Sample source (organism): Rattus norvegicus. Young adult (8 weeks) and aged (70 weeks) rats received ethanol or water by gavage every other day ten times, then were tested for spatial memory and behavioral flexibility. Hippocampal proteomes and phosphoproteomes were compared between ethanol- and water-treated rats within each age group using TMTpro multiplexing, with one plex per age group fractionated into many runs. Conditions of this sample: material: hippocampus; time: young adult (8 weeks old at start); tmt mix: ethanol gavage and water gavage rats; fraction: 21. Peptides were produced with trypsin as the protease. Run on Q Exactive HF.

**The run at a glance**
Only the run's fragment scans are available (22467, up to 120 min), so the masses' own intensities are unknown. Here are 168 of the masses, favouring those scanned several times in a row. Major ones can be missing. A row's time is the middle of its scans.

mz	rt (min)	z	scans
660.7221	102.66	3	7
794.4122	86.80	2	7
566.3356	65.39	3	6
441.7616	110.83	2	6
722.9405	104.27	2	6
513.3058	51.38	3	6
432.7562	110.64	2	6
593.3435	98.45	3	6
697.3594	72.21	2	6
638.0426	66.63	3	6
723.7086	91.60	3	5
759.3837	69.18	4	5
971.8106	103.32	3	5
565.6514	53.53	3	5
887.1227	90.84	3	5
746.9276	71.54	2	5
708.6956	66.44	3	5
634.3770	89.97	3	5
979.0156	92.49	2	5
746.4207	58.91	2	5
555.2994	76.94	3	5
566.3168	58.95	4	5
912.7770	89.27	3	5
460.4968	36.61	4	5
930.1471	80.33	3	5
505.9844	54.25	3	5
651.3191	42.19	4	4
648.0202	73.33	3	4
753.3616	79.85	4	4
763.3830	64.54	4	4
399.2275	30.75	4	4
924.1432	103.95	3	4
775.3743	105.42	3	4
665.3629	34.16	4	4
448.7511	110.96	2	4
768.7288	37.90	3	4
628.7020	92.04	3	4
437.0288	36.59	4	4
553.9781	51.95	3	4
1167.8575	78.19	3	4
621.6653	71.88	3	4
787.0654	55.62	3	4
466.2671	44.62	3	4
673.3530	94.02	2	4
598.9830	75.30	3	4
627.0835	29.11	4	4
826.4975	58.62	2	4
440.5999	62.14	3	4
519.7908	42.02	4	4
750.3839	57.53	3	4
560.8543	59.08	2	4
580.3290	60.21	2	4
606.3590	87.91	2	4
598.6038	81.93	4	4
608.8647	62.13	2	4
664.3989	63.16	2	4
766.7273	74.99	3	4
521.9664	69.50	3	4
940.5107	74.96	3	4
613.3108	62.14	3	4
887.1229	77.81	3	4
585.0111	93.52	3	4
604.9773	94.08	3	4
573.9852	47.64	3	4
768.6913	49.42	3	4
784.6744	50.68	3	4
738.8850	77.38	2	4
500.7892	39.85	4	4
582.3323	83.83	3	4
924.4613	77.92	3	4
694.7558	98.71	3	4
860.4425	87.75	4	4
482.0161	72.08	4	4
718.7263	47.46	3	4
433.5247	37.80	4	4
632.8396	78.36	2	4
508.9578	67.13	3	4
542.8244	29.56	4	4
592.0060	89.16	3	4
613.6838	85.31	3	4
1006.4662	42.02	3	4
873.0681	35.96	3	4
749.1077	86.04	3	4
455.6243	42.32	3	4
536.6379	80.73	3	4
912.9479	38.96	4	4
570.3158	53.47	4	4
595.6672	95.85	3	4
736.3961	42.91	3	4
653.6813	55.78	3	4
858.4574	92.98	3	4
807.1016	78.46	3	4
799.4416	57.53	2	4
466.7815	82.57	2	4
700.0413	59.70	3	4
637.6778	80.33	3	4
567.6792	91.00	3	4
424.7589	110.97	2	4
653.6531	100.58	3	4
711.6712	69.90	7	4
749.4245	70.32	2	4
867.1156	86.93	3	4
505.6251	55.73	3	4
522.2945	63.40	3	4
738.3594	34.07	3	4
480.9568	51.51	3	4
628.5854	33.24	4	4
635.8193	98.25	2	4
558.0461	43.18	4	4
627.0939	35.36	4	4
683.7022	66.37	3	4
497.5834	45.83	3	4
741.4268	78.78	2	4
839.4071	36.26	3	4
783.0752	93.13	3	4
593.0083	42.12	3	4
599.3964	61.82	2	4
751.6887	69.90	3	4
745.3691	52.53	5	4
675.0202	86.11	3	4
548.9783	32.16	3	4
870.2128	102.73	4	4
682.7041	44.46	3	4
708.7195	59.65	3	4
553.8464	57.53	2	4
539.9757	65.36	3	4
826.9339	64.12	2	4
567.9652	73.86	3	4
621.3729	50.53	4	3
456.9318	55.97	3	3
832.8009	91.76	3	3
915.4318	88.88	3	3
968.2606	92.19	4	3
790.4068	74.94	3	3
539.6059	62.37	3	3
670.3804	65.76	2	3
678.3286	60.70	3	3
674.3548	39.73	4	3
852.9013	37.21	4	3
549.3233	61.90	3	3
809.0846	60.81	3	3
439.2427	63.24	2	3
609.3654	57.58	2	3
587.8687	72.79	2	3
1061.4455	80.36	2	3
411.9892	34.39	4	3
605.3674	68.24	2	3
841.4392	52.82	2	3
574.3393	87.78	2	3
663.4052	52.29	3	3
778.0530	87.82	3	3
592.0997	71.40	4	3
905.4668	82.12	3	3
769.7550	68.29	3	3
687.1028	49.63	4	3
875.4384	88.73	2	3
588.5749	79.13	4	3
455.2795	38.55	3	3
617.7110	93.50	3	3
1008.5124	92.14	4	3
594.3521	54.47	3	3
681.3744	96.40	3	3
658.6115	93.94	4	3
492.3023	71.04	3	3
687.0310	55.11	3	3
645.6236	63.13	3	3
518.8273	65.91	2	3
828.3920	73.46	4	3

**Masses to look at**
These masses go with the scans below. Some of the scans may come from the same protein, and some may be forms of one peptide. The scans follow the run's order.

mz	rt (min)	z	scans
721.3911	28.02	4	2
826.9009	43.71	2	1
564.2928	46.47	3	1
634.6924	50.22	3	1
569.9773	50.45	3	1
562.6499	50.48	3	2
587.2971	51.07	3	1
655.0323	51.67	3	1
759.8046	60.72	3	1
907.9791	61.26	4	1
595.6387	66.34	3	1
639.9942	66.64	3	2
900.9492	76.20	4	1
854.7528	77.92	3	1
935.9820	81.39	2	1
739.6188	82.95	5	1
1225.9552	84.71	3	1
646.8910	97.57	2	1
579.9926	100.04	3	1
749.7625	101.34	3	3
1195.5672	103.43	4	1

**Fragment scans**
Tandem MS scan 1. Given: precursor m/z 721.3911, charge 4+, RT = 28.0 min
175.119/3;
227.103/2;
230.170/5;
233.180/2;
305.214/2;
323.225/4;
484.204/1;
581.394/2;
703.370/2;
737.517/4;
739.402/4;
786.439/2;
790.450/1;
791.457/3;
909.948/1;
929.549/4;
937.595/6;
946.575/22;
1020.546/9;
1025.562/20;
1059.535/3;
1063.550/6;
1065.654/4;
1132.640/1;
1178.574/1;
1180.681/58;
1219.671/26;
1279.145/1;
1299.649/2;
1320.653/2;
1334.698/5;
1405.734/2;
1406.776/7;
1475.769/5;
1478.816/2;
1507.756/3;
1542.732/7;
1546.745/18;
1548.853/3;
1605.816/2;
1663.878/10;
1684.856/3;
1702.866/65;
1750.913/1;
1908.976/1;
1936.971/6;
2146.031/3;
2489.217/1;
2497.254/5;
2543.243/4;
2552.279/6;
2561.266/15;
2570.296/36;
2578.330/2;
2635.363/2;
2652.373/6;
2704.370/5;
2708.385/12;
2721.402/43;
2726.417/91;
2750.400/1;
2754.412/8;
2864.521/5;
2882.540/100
Best hit: [+304.2071]-K[+304.2071]AEQDPEAADSGEPQNK[+304.2071]R
Estimated confidence: 99%
From: Telomeric repeat-binding factor 2-interacting protein 1 (Terf2ip, Q5EAN7)
Peaks accounted for:
175.119	y(1)
305.214	intact tag
484.204	internal PEAAD
703.370	y(10)++
737.517	b(1)
929.549	y(5)-NH3
937.595	b(3)
946.575	y(5)
1065.654	b(4)
1132.640	y(7)
1180.681	b(5)
1219.671	y(8)
1334.698	y(9)
1405.734	y(10)
1406.776	b(7)
1548.853	b(9)
1605.816	y(12)
1663.878	b(10)
1684.856	y(13)-H2O
1702.866	y(13)
1750.913	b(11)
1908.976	a(13)
1936.971	b(13)
2146.031	y(17)
2882.540	prec

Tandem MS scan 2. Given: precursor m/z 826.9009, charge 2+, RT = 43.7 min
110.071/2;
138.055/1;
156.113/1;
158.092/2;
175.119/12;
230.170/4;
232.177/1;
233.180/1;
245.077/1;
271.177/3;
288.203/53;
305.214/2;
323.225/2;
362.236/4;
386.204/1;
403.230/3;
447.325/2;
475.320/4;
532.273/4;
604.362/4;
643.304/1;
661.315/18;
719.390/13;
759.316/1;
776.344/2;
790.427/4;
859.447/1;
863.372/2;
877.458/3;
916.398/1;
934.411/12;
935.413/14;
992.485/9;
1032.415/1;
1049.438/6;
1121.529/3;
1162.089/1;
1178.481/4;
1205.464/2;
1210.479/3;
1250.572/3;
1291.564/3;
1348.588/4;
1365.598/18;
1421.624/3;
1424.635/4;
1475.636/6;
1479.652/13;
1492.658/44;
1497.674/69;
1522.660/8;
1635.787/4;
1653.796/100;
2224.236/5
Best hit: [+304.2071]-GIEDASDEEDLR
Estimated confidence: 99%
From: Protein kinase C and casein kinase substrate in neurons 3 (Pacsin3, A0A8I6AS02)
Peaks accounted for:
158.092	y(1)-NH3
175.119	y(1)
245.077	internal ED
271.177	y(2)-NH3
288.203	y(2)
305.214	intact tag
362.236	b(1)
386.204	y(3)-NH3
403.230	y(3)
447.325	a(2)
475.320	b(2)
532.273	y(4)
604.362	b(3)
643.304	y(5)-H2O
661.315	y(5)
719.390	b(4)
759.316	y(6)-NH3
776.344	y(6)
790.427	b(5)
859.447	b(6)-H2O
863.372	y(7)
877.458	b(6)
916.398	y(8)-H2O
934.411	y(8)
935.413	y(8) isotope
992.485	b(7)
1032.415	y(9)-NH3
1049.438	y(9)
1121.529	b(8)
1178.481	y(10)
1250.572	b(9)
1291.564	y(11)
1365.598	b(10)

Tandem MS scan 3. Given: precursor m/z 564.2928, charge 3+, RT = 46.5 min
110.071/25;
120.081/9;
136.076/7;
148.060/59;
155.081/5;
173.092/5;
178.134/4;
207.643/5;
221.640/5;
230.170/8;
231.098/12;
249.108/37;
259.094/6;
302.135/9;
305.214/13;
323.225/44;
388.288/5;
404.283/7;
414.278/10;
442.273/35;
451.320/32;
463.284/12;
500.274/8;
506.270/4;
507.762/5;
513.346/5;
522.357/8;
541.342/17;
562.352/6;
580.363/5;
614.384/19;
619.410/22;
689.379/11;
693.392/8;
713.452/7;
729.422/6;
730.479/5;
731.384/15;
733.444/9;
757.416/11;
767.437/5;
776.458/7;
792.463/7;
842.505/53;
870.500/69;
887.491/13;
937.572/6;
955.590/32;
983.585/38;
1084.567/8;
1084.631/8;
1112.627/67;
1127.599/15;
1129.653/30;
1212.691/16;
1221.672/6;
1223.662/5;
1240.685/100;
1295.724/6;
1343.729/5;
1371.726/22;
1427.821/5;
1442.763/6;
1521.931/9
Best hit: [+304.2071]-LLSDHIEQMATE
Estimated confidence: 99%
From: SBF1/SBF2 domain-containing protein (6430548M08Rikl, A6IZL7)
Peaks accounted for:
110.071	imm H
148.060	y(1)
155.081	internal AT-H2O
173.092	internal AT
231.098	y(2)-H2O
249.108	y(2)
302.135	y(3)-H2O
305.214	intact tag
733.444	b(4)
842.505	a(5)
870.500	b(5)
955.590	a(6)
983.585	b(6)
1084.631	a(7)
1112.627	b(7)
1212.691	a(8)
1223.662	b(8)-NH3
1240.685	b(8)
1343.729	a(9)
1371.726	b(9)
1442.763	b(10)

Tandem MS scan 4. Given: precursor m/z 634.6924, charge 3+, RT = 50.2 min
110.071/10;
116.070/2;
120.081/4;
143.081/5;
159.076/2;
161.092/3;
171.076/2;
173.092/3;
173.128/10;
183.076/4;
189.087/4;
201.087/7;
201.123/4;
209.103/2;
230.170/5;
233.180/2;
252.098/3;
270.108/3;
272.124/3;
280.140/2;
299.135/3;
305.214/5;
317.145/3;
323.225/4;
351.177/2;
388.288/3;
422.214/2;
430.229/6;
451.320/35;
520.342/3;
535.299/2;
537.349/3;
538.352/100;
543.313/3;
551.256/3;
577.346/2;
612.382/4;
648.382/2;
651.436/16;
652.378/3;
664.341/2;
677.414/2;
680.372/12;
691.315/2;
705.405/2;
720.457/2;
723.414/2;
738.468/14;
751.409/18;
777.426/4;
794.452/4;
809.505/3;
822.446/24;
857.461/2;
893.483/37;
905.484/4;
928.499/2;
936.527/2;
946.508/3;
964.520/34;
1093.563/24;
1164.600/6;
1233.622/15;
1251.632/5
Best hit: STQLLHAAAAEASLSK[+304.2071]
Estimated confidence: 99%
From: AP2-associated protein kinase 1 (Aak1, P0C1X8)
Peaks accounted for:
110.071	imm H
143.081	internal AA
159.076	internal AS
161.092	a(2)
171.076	b(2)-H2O
173.092	internal AE-CO
173.128	internal SL-CO
183.076	internal AE-H2O
189.087	b(2)
201.087	internal AE
201.123	internal SL
209.103	internal HA
272.124	internal AAE
280.140	internal HAA
299.135	b(3)-H2O
305.214	intact tag
317.145	b(3)
351.177	internal HAAA
430.229	b(4)
451.320	y(1)
520.342	y(2)-H2O
538.352	y(2)
543.313	b(5)
651.436	y(3)
652.378	a(6)
680.372	b(6)
720.457	y(4)-H2O
723.414	a(7)
738.468	y(4)
751.409	b(7)
794.452	a(8)
809.505	y(5)
822.446	b(8)
893.483	b(9)
936.527	a(10)
946.508	b(10)-H2O
964.520	b(10)
1093.563	b(11)
1164.600	b(12)
1233.622	b(13)-H2O
1251.632	b(13)

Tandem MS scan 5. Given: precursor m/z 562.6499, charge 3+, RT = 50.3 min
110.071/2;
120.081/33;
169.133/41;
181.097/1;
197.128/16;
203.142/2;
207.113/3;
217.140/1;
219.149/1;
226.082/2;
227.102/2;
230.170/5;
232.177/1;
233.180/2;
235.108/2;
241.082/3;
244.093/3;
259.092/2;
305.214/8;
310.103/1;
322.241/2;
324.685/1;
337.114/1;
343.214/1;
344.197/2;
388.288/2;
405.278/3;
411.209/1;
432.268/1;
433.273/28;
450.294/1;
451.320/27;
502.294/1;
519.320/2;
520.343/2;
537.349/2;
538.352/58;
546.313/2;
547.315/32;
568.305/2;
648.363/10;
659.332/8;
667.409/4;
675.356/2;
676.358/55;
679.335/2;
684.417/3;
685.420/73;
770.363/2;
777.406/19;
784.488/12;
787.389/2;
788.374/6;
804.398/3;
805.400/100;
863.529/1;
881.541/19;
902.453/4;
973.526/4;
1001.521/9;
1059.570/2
Best hit: [+304.2071]-QNEEPVFSK[+304.2071]
Estimated confidence: 99%
From: A-type potassium channel modulatory protein DPP6 (Dpp6, P46101)
Peaks accounted for:
120.081	imm F
169.133	internal PV-CO
197.128	internal PV
207.113	internal FS-CO
226.082	internal NE-H2O
227.102	internal EP
235.108	internal FS
241.082	internal EE-H2O
244.093	internal NE
259.092	internal EE
305.214	intact tag
343.214	y(3)++
344.197	internal PVF
405.278	a(1)
432.268	y(5)-H2O++
433.273	b(1)
451.320	y(1)
519.320	a(2)
520.343	y(2)-H2O
538.352	y(2)
547.315	b(2)
648.363	a(3)
659.332	b(3)-NH3
667.409	y(3)-H2O
676.358	b(3)
685.420	y(3)
777.406	a(4)
784.488	y(4)
787.389	b(4)-H2O
788.374	b(4)-NH3
805.400	b(4)
863.529	y(5)-H2O
881.541	y(5)
902.453	b(5)
973.526	a(6)
1001.521	b(6)

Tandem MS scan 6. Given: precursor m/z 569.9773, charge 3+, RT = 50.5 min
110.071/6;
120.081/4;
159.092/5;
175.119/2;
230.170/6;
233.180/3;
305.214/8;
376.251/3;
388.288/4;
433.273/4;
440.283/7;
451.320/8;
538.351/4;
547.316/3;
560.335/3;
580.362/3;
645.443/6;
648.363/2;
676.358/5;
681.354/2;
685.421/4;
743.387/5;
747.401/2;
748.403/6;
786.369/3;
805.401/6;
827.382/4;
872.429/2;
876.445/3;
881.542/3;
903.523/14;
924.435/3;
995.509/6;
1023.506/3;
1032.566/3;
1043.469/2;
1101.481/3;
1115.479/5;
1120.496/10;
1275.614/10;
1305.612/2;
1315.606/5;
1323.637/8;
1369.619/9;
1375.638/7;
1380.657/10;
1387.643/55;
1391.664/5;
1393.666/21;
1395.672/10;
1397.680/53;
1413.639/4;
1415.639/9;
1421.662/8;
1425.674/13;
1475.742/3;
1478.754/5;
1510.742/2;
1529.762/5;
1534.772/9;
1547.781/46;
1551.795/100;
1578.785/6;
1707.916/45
Best hit: [+304.2071]-QNEEPVFSK[+304.2071] + a sodium ion in place of a proton (+21.982 Da) (site open)
Estimated confidence: 40%
Other candidates: another sequence or form (60%)
From: A-type potassium channel modulatory protein DPP6 (Dpp6, P46101), if the peptide is right
Peaks accounted for:
120.081	imm F
305.214	intact tag
433.273	b(1)
451.320	y(1)
538.351	y(2)
547.316	b(2)
648.363	a(3)
676.358	b(3)
685.421	y(3)
827.382	b(4)
881.542	y(5)
924.435	b(5)
995.509	a(6)
1023.506	b(6)
1032.566	y(6)
1707.916	prec

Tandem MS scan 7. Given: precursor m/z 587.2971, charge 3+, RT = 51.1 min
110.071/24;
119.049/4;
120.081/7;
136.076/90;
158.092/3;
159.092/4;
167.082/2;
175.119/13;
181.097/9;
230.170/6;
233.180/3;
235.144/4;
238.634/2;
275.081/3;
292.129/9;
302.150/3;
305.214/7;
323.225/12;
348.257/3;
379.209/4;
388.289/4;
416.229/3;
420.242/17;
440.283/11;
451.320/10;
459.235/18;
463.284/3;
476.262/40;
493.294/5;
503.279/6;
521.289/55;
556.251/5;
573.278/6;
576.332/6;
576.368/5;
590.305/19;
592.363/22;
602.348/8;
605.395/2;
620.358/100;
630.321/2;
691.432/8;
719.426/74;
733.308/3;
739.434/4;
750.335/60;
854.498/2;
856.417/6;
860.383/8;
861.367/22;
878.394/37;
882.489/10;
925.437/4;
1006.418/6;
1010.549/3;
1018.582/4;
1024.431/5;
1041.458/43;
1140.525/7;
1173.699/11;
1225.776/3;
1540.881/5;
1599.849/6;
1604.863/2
Best hit: [+304.2071]-DTVVYQC[+57.0215]NPGFR
Estimated confidence: 99%
From: CUB and sushi domain-containing protein 3 (Csmd3, A0A8I6A4X5)
Peaks accounted for:
120.081	imm F
136.076	imm Y
158.092	y(1)-NH3
175.119	y(1)
238.634	y(4)++
275.081	internal C[+57.0215]N
292.129	internal YQ
302.150	internal PGF
305.214	intact tag
379.209	y(3)
420.242	b(1)
459.235	y(4)-NH3
476.262	y(4)
493.294	a(2)
503.279	b(2)-H2O
521.289	b(2)
573.278	y(5)-NH3
590.305	y(5)
592.363	a(3)
602.348	b(3)-H2O
620.358	b(3)
691.432	a(4)
719.426	b(4)
733.308	y(6)-NH3
750.335	y(6)
854.498	a(5)
861.367	y(7)-NH3
878.394	y(7)
882.489	b(5)
1010.549	b(6)
1024.431	y(8)-NH3
1041.458	y(8)
1140.525	y(9)

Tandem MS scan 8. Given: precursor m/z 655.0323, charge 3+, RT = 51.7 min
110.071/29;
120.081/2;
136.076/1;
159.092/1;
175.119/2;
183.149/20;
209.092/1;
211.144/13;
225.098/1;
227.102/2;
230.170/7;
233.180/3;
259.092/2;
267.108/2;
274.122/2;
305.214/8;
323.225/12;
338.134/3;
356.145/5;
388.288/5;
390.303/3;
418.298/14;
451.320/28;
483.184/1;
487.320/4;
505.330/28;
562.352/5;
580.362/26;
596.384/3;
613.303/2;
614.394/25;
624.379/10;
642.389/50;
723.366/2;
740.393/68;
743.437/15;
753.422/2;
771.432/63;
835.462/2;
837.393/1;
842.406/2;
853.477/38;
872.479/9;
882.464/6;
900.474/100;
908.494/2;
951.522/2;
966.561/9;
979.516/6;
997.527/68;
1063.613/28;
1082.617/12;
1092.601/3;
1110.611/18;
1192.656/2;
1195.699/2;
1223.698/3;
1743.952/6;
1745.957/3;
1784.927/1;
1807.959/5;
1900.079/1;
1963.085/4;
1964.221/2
Best hit: [+304.2071]-LSHEEPLLC[+57.0215]EK[+304.2071]
Estimated confidence: 99%
From: CUB and sushi domain-containing protein 3 (Csmd3, A0A8I6A4X5)
Peaks accounted for:
110.071	imm H
183.149	internal PL-CO
209.092	internal EP-H2O
211.144	internal PL
225.098	internal SH
227.102	internal EP
259.092	internal EE
267.108	internal HE
274.122	internal LC[+57.0215]
305.214	intact tag
338.134	internal EEP-H2O
356.145	internal EEP
390.303	a(1)
418.298	b(1)
451.320	y(1)
483.184	internal SHEE
487.320	b(2)-H2O
505.330	b(2)
562.352	y(2)-H2O
580.362	y(2)
613.303	internal PLLC[+57.0215]E
614.394	a(3)
624.379	b(3)-H2O
642.389	b(3)
723.366	y(3)-NH3
740.393	y(3)
743.437	a(4)
753.422	b(4)-H2O
771.432	b(4)
835.462	y(4)-H2O
853.477	y(4)
872.479	a(5)
882.464	b(5)-H2O
900.474	b(5)
966.561	y(5)
979.516	b(6)-H2O
997.527	b(6)
1063.613	y(6)
1082.617	a(7)
1092.601	b(7)-H2O
1110.611	b(7)
1192.656	y(7)
1195.699	a(8)
1223.698	b(8)
1963.085	prec

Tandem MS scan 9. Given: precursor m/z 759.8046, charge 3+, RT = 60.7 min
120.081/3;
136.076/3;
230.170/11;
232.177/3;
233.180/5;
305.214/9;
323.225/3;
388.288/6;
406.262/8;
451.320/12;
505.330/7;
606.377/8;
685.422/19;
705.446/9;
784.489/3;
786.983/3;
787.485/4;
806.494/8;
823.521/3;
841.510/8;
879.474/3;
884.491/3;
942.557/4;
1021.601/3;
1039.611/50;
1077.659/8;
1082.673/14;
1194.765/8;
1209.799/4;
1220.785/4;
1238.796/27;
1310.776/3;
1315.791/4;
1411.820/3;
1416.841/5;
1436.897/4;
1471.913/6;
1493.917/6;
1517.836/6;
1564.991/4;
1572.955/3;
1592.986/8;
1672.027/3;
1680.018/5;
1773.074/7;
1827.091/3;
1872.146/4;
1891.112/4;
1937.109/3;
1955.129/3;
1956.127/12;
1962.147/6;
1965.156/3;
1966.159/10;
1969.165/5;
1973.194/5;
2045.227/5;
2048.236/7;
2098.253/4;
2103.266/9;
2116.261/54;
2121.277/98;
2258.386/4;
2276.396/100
Best hit: [+304.2071]-TVTVTK[+304.2071]PTGVSFK[+304.2071]
Estimated confidence: 99%
From: CCR4-NOT transcription complex, subunit 1 (Cnot1, G3V7M0)
Peaks accounted for:
120.081	imm F
305.214	intact tag
406.262	b(1)
451.320	y(1)
505.330	b(2)
606.377	b(3)
685.422	y(3)
705.446	b(4)
784.489	y(4)
786.983	y(9)++
787.485	y(9)++ isotope
806.494	b(5)
841.510	y(5)
942.557	y(6)
1021.601	y(7)-H2O
1039.611	y(7)
1220.785	b(6)-H2O
1238.796	b(6)
1436.897	b(8)
1471.913	y(8)
1493.917	b(9)
1564.991	a(10)
1572.955	y(9)
1592.986	b(10)
1672.027	y(10)
1680.018	b(11)
1773.074	y(11)
1827.091	b(12)
1872.146	y(12)

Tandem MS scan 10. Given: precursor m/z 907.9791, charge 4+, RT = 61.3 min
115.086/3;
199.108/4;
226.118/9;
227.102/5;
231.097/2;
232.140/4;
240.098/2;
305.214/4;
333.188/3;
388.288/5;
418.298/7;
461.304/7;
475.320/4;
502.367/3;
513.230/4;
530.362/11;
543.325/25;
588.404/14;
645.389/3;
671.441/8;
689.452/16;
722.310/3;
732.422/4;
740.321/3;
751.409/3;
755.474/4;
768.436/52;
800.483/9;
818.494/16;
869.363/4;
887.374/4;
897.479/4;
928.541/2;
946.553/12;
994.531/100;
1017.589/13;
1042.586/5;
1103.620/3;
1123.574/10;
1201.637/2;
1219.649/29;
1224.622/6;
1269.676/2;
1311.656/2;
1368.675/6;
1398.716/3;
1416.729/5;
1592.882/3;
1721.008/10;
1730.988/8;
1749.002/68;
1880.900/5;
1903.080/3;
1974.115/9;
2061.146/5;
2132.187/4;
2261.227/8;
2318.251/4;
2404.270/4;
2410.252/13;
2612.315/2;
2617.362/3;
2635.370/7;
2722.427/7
Best hit: [+304.2071]-LGLTEQASDPK[+304.2071]PGASAEGSTEPEPQPLTGR
Estimated confidence: 99%
From: Telomeric repeat-binding factor 2-interacting protein 1 (Terf2ip, Q5EAN7)
Peaks accounted for:
199.108	internal EP-CO
226.118	internal PQ
227.102	internal EP
231.097	internal TE
232.140	y(2)
305.214	intact tag
333.188	y(3)
418.298	b(1)
475.320	b(2)
502.367	internal PK[+304.2071]-CO
513.230	internal PGASAE
530.362	internal PK[+304.2071]
543.325	y(5)
588.404	b(3)
645.389	internal DPK[+304.2071]
671.441	b(4)-H2O
689.452	b(4)
732.422	internal SDPK[+304.2071]
751.409	y(7)-NH3
755.474	internal PK[+304.2071]PGA
768.436	y(7)
800.483	b(5)-H2O
818.494	b(5)
897.479	y(8)
928.541	b(6)-H2O
946.553	b(6)
994.531	y(9)
1017.589	b(7)
1123.574	y(10)
1201.637	b(9)-H2O
1219.649	b(9)
1224.622	y(11)
1311.656	y(12)
1368.675	y(13)
1721.008	a(11)
1730.988	b(11)-H2O
1749.002	b(11)
1880.900	y(19)
1903.080	b(13)
1974.115	b(14)
2061.146	b(15)
2132.187	b(16)
2261.227	b(17)
2318.251	b(18)
2410.252	y(21)
2612.315	y(23)
2617.362	b(21)-H2O
2635.370	b(21)

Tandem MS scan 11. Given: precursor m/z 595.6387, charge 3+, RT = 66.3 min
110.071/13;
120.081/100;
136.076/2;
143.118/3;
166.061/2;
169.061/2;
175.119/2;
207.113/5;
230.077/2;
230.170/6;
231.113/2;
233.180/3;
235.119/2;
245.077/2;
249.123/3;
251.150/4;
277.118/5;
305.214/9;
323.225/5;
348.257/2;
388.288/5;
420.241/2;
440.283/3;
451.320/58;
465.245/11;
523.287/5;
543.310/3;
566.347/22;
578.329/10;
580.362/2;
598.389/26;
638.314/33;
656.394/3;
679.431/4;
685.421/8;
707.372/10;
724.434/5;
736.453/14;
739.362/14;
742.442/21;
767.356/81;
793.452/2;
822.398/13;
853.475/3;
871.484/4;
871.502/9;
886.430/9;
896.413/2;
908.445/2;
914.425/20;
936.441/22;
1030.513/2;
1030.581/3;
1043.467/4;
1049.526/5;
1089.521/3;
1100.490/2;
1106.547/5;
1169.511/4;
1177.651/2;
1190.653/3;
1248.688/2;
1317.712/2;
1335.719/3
Best hit: [+304.2071]-MSDEFEGSFK[+304.2071]
Estimated confidence: 99%
From: Bcl2-associated agonist of cell death (Bad, O35147)
Peaks accounted for:
120.081	imm F
245.077	internal DE
249.123	internal EF-CO
277.118	internal EF
305.214	intact tag
451.320	y(1)
523.287	b(2)
598.389	y(2)
638.314	b(3)
685.421	y(3)
724.434	y(4)-H2O
739.362	a(4)
742.442	y(4)
767.356	b(4)
853.475	y(5)-H2O
871.484	y(5)
886.430	a(5)
896.413	b(5)-H2O
914.425	b(5)
1043.467	b(6)
1100.490	b(7)
1169.511	b(8)-H2O

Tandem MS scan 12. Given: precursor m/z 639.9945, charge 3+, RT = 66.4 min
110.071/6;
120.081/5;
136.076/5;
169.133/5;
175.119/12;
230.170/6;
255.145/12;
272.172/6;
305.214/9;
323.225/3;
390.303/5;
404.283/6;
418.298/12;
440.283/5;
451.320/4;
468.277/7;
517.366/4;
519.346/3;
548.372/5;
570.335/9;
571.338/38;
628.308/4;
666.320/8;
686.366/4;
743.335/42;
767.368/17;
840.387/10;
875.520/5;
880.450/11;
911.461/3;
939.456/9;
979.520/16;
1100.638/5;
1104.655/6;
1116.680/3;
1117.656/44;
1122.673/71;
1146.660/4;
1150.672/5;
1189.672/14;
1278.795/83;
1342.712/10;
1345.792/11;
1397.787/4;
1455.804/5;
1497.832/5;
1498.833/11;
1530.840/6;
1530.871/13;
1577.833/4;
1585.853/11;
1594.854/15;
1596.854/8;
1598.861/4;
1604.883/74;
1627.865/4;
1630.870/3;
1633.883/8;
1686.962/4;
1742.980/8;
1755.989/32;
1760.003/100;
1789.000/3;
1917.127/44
Best hit: [+304.2071]-YC[+57.0215]DPVVLTYQAER
Estimated confidence: 99%
From: CCR4-NOT transcription complex, subunit 1 (Cnot1, G3V7M0)
Peaks accounted for:
136.076	imm Y
175.119	y(1)
305.214	intact tag
440.283	a(1)
468.277	b(1)
628.308	b(2)
666.320	y(5)
743.335	b(3)
767.368	y(6)
840.387	b(4)
880.450	y(7)
911.461	a(5)
939.456	b(5)
979.520	y(8)

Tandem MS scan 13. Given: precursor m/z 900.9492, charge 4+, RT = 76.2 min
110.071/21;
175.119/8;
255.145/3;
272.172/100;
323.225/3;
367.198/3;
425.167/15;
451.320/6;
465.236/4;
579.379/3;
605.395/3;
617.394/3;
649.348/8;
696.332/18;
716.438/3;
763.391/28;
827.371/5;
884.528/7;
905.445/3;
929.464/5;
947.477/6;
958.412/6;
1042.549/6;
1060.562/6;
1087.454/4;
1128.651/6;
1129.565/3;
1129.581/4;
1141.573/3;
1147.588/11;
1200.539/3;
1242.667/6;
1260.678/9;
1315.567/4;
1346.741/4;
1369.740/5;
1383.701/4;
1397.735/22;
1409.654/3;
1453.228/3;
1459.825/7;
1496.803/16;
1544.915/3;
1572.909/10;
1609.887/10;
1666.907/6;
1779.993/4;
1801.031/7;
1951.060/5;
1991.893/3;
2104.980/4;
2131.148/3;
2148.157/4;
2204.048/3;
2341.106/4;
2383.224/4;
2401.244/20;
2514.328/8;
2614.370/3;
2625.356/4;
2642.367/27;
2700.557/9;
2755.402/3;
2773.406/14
Best hit: [+304.2071]-AGSENPSISLHVIGLNGPTHDLEMMPPDDPR
Estimated confidence: 99%
From: A-type potassium channel modulatory protein DPP6 (Dpp6, P46101)
Peaks accounted for:
110.071	imm H
175.119	y(1)
255.145	y(2)-NH3
272.172	y(2)
425.167	internal PPDD
649.348	b(4)
696.332	y(6)
763.391	b(5)
827.371	y(7)
929.464	b(7)-H2O
947.477	b(7)
958.412	y(8)
1042.549	b(8)-H2O
1060.562	b(8)
1087.454	y(9)
1129.581	b(9)-H2O
1147.588	b(9)
1200.539	y(10)
1242.667	b(10)-H2O
1260.678	b(10)
1315.567	y(11)
1369.740	a(11)
1397.735	b(11)
1453.228	b(25)++
1496.803	b(12)
1609.887	b(13)
1666.907	b(14)
1779.993	b(15)
1951.060	b(17)
1991.893	y(18)
2104.980	y(19)
2131.148	b(19)-H2O
2204.048	y(20)
2341.106	y(21)
2383.224	b(21)-H2O
2401.244	b(21)
2514.328	b(22)
2625.356	b(23)-H2O

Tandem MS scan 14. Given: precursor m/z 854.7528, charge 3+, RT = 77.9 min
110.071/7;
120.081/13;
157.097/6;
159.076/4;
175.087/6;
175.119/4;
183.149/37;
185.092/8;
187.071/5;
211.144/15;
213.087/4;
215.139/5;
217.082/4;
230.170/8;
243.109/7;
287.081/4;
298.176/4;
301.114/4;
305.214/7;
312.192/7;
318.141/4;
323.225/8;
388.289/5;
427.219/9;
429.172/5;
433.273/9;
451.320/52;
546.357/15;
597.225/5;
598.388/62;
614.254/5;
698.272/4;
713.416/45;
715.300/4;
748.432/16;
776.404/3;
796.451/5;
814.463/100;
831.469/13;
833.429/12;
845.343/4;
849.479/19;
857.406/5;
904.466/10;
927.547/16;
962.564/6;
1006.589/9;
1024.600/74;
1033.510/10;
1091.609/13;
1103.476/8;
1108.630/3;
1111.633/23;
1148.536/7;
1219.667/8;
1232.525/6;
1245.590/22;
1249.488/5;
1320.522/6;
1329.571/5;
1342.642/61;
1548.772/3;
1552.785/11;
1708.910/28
Best hit: GENQGQTFTC[+57.0215]GSALSPITDFK[+304.2071]
Estimated confidence: 99%
From: A-type potassium channel modulatory protein DPP6 (Dpp6, P46101)
Peaks accounted for:
120.081	imm F
157.097	internal SP-CO
159.076	a(2)
183.149	internal PI-CO
185.092	internal SP
187.071	b(2)
211.144	internal PI
215.139	internal IT
217.082	internal TD
243.109	internal NQ
298.176	internal LSP
301.114	b(3)
305.214	intact tag
312.192	internal PIT
427.219	internal PITD
429.172	b(4)
451.320	y(1)
597.225	b(6)-NH3
598.388	y(2)
614.254	b(6)
698.272	b(7)-NH3
713.416	y(3)
715.300	b(7)
796.451	y(4)-H2O
814.463	y(4)
845.343	b(8)-NH3
927.547	y(5)
1006.589	y(6)-H2O
1024.600	y(6)
1111.633	y(7)
1249.488	b(12)-H2O
1320.522	b(13)-H2O

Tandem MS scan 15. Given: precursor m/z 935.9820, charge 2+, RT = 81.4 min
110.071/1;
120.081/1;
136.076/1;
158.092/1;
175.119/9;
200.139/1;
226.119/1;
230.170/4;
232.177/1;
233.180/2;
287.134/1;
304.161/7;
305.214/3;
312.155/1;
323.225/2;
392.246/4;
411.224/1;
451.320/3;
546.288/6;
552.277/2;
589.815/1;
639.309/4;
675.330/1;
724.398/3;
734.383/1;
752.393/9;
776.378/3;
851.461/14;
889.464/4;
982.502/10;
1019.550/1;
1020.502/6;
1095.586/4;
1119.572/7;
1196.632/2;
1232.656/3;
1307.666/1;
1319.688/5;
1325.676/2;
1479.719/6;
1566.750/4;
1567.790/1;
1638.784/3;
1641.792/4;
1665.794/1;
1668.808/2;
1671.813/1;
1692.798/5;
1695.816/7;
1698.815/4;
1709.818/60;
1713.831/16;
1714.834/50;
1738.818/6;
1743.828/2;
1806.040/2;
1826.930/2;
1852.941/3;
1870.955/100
Best hit: [+304.2071]-SC[+57.0215]SIVMLTELEER
Estimated confidence: 99%
From: Receptor-type tyrosine-protein phosphatase alpha (Ptpra, Q03348)
Peaks accounted for:
158.092	y(1)-NH3
175.119	y(1)
287.134	y(2)-NH3
304.161	y(2)
305.214	intact tag
392.246	b(1)
546.288	y(4)
552.277	b(2)
639.309	b(3)
675.330	y(5)
724.398	a(4)
734.383	b(4)-H2O
752.393	b(4)
776.378	y(6)
851.461	b(5)
889.464	y(7)
982.502	b(6)
1020.502	y(8)
1095.586	b(7)
1119.572	y(9)
1196.632	b(8)
1232.656	y(10)
1307.666	b(9)-H2O
1319.688	y(11)
1325.676	b(9)
1479.719	y(12)
1567.790	b(11)
1870.955	prec

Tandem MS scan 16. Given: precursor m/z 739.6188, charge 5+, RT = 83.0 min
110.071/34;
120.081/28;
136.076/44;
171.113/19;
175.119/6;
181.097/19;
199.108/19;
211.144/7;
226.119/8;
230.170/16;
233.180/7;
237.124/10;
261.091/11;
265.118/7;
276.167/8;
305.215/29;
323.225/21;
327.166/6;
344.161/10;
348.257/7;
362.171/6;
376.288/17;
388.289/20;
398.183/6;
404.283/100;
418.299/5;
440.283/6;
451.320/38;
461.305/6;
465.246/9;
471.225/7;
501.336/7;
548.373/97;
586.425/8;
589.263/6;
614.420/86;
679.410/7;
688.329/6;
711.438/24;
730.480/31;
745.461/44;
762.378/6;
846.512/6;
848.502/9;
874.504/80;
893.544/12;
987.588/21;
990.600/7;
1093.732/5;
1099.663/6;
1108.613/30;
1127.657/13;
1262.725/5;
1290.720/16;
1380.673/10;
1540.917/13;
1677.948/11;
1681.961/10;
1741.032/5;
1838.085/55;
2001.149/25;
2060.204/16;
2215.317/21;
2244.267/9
Best hit: [+304.2071]-VPLMELPTYTGSVYPTVK[+304.2071]PYHYPK[+304.2071] at M+1
Estimated confidence: 99%
From: A-type potassium channel modulatory protein DPP6 (Dpp6, P46101)
Peaks accounted for:
110.071	imm H
136.076	imm Y
171.113	internal PT-CO
181.097	internal PT-H2O
199.108	internal PT
211.144	internal PL
237.124	internal TY-CO
261.091	internal ME
265.118	internal TY
305.215	intact tag
344.161	internal PTY-H2O
362.171	internal PTY
376.288	a(1)
398.183	internal PYH
404.283	b(1)
451.320	y(1)
471.225	internal PLME
501.336	b(2)
548.373	y(2)
586.425	a(3)
614.420	b(3)
711.438	y(3)
730.480	internal PTVK[+304.2071]
745.461	b(4)
846.512	a(5)
848.502	y(4)
874.504	b(5)
987.588	b(6)
990.600	internal PTVK[+304.2071]PY
1108.613	y(6)
1540.917	y(7)
1741.032	y(9)
1838.085	y(10)
2001.149	y(11)
2244.267	y(14)

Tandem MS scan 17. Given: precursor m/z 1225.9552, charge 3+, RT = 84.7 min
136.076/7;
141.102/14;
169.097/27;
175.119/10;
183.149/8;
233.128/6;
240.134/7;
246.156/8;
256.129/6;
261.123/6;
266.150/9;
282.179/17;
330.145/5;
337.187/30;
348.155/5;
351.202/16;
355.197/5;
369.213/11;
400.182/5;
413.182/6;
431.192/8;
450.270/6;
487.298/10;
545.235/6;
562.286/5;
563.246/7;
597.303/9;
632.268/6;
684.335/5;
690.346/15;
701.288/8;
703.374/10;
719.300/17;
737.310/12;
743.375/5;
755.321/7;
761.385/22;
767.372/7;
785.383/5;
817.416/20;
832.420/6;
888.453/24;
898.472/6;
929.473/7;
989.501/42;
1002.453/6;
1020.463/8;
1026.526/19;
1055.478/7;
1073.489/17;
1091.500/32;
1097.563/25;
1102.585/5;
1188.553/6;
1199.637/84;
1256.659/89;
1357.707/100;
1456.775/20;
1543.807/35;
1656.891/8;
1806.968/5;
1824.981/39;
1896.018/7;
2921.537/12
Best hit: TTAGSYSSPPAAPYSTLQAPALSVTGPITANSEQIAR
Estimated confidence: 99%
From: Target of myb1 like 2 membrane trafficking protein (Tom1l2, A0A8I5ZT36)
Peaks accounted for:
136.076	imm Y
141.102	internal PA-CO
169.097	internal PA
175.119	y(1)
233.128	internal PY-CO
240.134	internal PAA
246.156	y(2)
256.129	b(3)-H2O
261.123	internal PY
266.150	internal PPA
282.179	internal PAL
330.145	internal PYS-H2O
337.187	internal PPAA
348.155	internal PYS
355.197	internal VTGP
369.213	internal PALS
400.182	b(5)-H2O
487.298	y(4)
562.286	internal PYSTL
563.246	b(6)-H2O
597.303	internal PPAAPY
690.346	internal PYSTLQ
703.374	y(6)
737.310	b(8)-H2O
755.321	b(8)
817.416	y(7)
888.453	y(8)
989.501	y(9)
1002.453	b(11)-H2O
1020.463	b(11)
1073.489	b(12)-H2O
1091.500	b(12)
1102.585	y(10)
1188.553	b(13)
1199.637	y(11)
1256.659	y(12)
1357.707	y(13)
1456.775	y(14)
1543.807	y(15)
1656.891	y(16)
1806.968	y(18)-H2O
1824.981	y(18)
1896.018	y(19)
2921.537	y(29)

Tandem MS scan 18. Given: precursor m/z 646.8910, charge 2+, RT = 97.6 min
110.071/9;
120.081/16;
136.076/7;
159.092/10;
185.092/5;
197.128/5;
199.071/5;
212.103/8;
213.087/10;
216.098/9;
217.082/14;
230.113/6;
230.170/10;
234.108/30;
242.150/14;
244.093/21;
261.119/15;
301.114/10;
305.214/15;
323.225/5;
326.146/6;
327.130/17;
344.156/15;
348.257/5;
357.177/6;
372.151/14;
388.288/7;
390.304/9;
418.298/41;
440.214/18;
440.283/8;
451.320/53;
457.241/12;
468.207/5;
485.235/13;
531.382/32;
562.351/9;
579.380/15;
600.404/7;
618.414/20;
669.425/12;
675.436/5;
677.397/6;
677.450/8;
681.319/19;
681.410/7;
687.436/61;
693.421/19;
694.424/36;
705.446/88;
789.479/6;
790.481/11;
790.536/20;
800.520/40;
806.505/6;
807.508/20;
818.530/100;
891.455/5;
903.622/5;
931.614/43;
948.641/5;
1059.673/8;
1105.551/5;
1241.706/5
Best hit: [+304.2071]-LISSLLQTN
Estimated confidence: 99%
From: Microtubule-associated serine/threonine-protein kinase 1 (Mast1, Q810W7)
Peaks accounted for:
212.103	internal QT-H2O
216.098	y(2)-H2O
217.082	y(2)-NH3
230.113	internal QT
234.108	y(2)
242.150	internal LQ
305.214	intact tag
344.156	y(3)-H2O
390.304	a(1)
418.298	b(1)
457.241	y(4)-H2O
531.382	b(2)
600.404	b(3)-H2O
618.414	b(3)
677.450	a(4)
687.436	b(4)-H2O
705.446	b(4)
790.536	a(5)
800.520	b(5)-H2O
818.530	b(5)
903.622	a(6)
931.614	b(6)
1059.673	b(7)

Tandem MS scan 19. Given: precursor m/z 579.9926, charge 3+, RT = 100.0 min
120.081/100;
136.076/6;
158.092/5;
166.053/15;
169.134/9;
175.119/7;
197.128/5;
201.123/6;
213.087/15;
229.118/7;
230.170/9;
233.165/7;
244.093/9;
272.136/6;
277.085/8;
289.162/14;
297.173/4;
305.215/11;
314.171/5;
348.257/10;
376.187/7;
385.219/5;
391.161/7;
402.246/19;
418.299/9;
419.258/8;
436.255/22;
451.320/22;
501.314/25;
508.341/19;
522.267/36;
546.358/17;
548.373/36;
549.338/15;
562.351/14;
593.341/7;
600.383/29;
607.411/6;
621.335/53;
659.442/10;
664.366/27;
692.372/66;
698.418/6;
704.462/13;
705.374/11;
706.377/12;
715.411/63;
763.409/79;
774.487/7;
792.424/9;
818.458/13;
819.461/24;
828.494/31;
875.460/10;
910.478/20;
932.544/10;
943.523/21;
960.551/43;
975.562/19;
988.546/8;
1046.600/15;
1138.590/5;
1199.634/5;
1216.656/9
Best hit: [+304.2071]-GC[+57.0215]VAAFLDVVIGGR
Estimated confidence: 99%
From: GTPase activating protein and VPS9 domains 1 (Gapvd1, A0A8I5Y674)
Peaks accounted for:
120.081	imm F
158.092	y(1)-NH3
175.119	y(1)
201.123	internal LD-CO
229.118	internal LD
272.136	y(3)-NH3
289.162	y(3)
305.215	intact tag
314.171	internal DVV
376.187	internal FLD
385.219	y(4)-NH3
402.246	y(4)
501.314	y(5)
522.267	b(2)
593.341	a(3)
600.383	y(6)
621.335	b(3)
692.372	b(4)
715.411	y(7)
763.409	b(5)
828.494	y(8)
910.478	b(6)
975.562	y(9)
1046.600	y(10)
1138.590	b(8)

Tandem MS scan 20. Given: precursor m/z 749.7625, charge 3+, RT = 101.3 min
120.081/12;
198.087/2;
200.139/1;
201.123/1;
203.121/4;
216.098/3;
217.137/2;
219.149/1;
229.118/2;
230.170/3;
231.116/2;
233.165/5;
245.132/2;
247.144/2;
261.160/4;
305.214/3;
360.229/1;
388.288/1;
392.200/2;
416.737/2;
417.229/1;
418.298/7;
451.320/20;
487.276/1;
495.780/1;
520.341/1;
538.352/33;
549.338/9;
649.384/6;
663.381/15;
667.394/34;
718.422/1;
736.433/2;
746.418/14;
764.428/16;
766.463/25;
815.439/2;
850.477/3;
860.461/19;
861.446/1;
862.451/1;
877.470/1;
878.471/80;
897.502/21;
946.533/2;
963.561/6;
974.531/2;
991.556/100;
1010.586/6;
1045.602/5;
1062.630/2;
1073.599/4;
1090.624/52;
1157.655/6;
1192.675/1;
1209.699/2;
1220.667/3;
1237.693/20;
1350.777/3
Best hit: [+304.2071]-LMNTNLVFIMVESK[+304.2071]
Estimated confidence: 99%
From: Voltage-dependent calcium channel subunit alpha-2/delta-1 (Cacna2d1, P54290)
Peaks accounted for:
120.081	imm F
198.087	internal NT-H2O
201.123	internal VE-CO
203.121	internal MV-CO
216.098	internal NT
217.137	internal IM-CO
219.149	internal VF-CO
229.118	internal VE
231.116	internal MV
233.165	internal FI-CO
245.132	internal IM
247.144	internal VF
261.160	internal FI
305.214	intact tag
360.229	internal LVF
392.200	internal FIM
418.298	b(1)
451.320	y(1)
520.341	y(2)-H2O
538.352	y(2)
549.338	b(2)
649.384	y(3)-H2O
663.381	b(3)
667.394	y(3)
736.433	a(4)
746.418	b(4)-H2O
764.428	b(4)
766.463	y(4)
850.477	a(5)
860.461	b(5)-H2O
861.446	b(5)-NH3
862.451	b(5)-NH3 isotope
878.471	b(5)
897.502	y(5)
963.561	a(6)
974.531	b(6)-NH3
991.556	b(6)
1010.586	y(6)
1062.630	a(7)
1073.599	b(7)-NH3
1090.624	b(7)
1157.655	y(7)
1209.699	a(8)
1220.667	b(8)-NH3
1237.693	b(8)
1350.777	b(9)

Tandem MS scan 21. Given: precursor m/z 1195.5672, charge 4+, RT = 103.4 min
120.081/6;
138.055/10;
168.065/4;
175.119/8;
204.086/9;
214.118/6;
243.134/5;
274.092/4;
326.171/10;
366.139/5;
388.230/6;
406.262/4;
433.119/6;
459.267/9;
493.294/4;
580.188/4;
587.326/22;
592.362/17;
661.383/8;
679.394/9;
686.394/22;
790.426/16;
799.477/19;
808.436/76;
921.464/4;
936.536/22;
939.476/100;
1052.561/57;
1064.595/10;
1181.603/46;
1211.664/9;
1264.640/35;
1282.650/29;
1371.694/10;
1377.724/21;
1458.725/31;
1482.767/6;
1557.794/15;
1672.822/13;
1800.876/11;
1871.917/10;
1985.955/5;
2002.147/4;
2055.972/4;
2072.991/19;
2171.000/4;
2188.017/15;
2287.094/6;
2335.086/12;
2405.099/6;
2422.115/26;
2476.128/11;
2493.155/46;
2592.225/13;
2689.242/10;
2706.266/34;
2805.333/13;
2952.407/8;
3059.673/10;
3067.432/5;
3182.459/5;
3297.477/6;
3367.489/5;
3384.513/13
Best hit: [+304.2071]-TSVSEMLETLSDDDFVNVASFN[+0.9840]SNAQDVSC[+57.0215]FQHLVQANVR
Estimated confidence: 85%
Other candidates: [+304.2071]-TSVSEMLETLSDDDFVNVASFNSN[+0.9840]AQDVSC[+57.0215]FQHLVQANVR (5%)
From: Voltage-dependent calcium channel subunit alpha-2/delta-1 (Cacna2d1, P54290)
Peaks accounted for (first sequence):
120.081	imm F
175.119	y(1)
214.118	internal VN
243.134	internal LE
388.230	y(3)
406.262	b(1)
433.119	internal SDDD
459.267	y(4)
493.294	b(2)
587.326	y(5)
592.362	b(3)
661.383	b(4)-H2O
679.394	b(4)
686.394	y(6)
790.426	b(5)-H2O
799.477	y(7)
808.436	b(5)
921.464	b(6)-H2O
936.536	y(8)
939.476	b(6)
1052.561	b(7)
1064.595	y(9)
1181.603	b(8)
1211.664	y(10)
1264.640	b(9)-H2O
1282.650	b(9)
1371.694	y(11)
1377.724	b(10)-H2O
1458.725	y(12)
1482.767	b(11)
1557.794	y(13)
1672.822	y(14)
1800.876	y(15)
1871.917	y(16)
1985.955	y(17)
2055.972	b(16)-H2O
2072.991	y(18)
2171.000	b(17)-NH3
2188.017	b(17)
2287.094	b(18)
2335.086	y(20)
2405.099	y(21)-NH3
2422.115	y(21)
2476.128	y(22)-NH3
2493.155	y(22)
2592.225	b(21)
2689.242	b(22)-H2O
2706.266	y(24)
2805.333	y(25)
2952.407	y(26)
3067.432	y(27)
3182.459	y(28)
3297.477	y(29)
3367.489	y(30)-NH3
3384.513	y(30)

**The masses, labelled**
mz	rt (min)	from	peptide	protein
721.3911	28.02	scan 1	[+304.2071]-K[+304.2071]AEQDPEAADSGEPQNK[+304.2071]R	Terf2ip
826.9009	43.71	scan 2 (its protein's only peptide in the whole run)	[+304.2071]-GIEDASDEEDLR	Pacsin3 (rests on one peptide)
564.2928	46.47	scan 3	[+304.2071]-LLSDHIEQMATE	SBF1/SBF2 domain-containing protein (A6IZL7)
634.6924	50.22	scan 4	STQLLHAAAAEASLSK[+304.2071]	Aak1
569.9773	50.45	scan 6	[+304.2071]-QNEEPVFSK[+304.2071] with a sodium ion in place of a proton (+21.982 Da); the site is not settled (only a guess)	Dpp6, if the peptide is right
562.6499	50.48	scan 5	[+304.2071]-QNEEPVFSK[+304.2071]	Dpp6
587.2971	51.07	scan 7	[+304.2071]-DTVVYQC[+57.0215]NPGFR	Csmd3
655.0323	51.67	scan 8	[+304.2071]-LSHEEPLLC[+57.0215]EK[+304.2071]	Csmd3
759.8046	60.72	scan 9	[+304.2071]-TVTVTK[+304.2071]PTGVSFK[+304.2071]	Cnot1
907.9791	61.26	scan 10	[+304.2071]-LGLTEQASDPK[+304.2071]PGASAEGSTEPEPQPLTGR	Terf2ip
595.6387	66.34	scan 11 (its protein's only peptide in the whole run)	[+304.2071]-MSDEFEGSFK[+304.2071]	Bad (rests on one peptide)
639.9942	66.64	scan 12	[+304.2071]-YC[+57.0215]DPVVLTYQAER	Cnot1
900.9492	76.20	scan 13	[+304.2071]-AGSENPSISLHVIGLNGPTHDLEMMPPDDPR	Dpp6
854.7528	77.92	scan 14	GENQGQTFTC[+57.0215]GSALSPITDFK[+304.2071]	Dpp6
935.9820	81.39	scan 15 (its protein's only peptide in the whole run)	[+304.2071]-SC[+57.0215]SIVMLTELEER	Ptpra (rests on one peptide)
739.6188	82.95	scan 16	[+304.2071]-VPLMELPTYTGSVYPTVK[+304.2071]PYHYPK[+304.2071] at M+1	Dpp6
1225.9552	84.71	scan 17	TTAGSYSSPPAAPYSTLQAPALSVTGPITANSEQIAR	Tom1l2
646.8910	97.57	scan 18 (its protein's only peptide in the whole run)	[+304.2071]-LISSLLQTN	Mast1 (rests on one peptide)
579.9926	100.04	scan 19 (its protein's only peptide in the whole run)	[+304.2071]-GC[+57.0215]VAAFLDVVIGGR	Gapvd1 (rests on one peptide)
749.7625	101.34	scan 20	[+304.2071]-LMNTNLVFIMVESK[+304.2071]	Cacna2d1
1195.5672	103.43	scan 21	[+304.2071]-TSVSEMLETLSDDDFVNVASFN[+0.9840]SNAQDVSC[+57.0215]FQHLVQANVR	Cacna2d1

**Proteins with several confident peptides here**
- Scans 1 and 10: 2 peptides of Telomeric repeat-binding factor 2-interacting protein 1 (Terf2ip, Q5EAN7). These scans cover residues 101-130 and 209-226 of its 393 residues.
- Scans 5, 13, 14 and 16: 4 peptides of A-type potassium channel modulatory protein DPP6 (Dpp6, P46101). These scans cover residues 317-371, 427-435 and 720-740 of its 859 residues. Scan 6 may belong here too.
- Scans 7 and 8: 2 peptides of CUB and sushi domain-containing protein 3 (Csmd3, A0A8I6A4X5). These scans cover residues 1038-1048 and 2833-2844 of its 3703 residues.
- Scans 9 and 12: 2 peptides of CCR4-NOT transcription complex, subunit 1 (Cnot1, G3V7M0). These scans cover residues 1051-1063 and 1540-1552 of its 2376 residues.
- Scans 20 and 21: 2 peptides of Voltage-dependent calcium channel subunit alpha-2/delta-1 (Cacna2d1, P54290). These scans cover residues 273-312 and 996-1009 of its 1091 residues.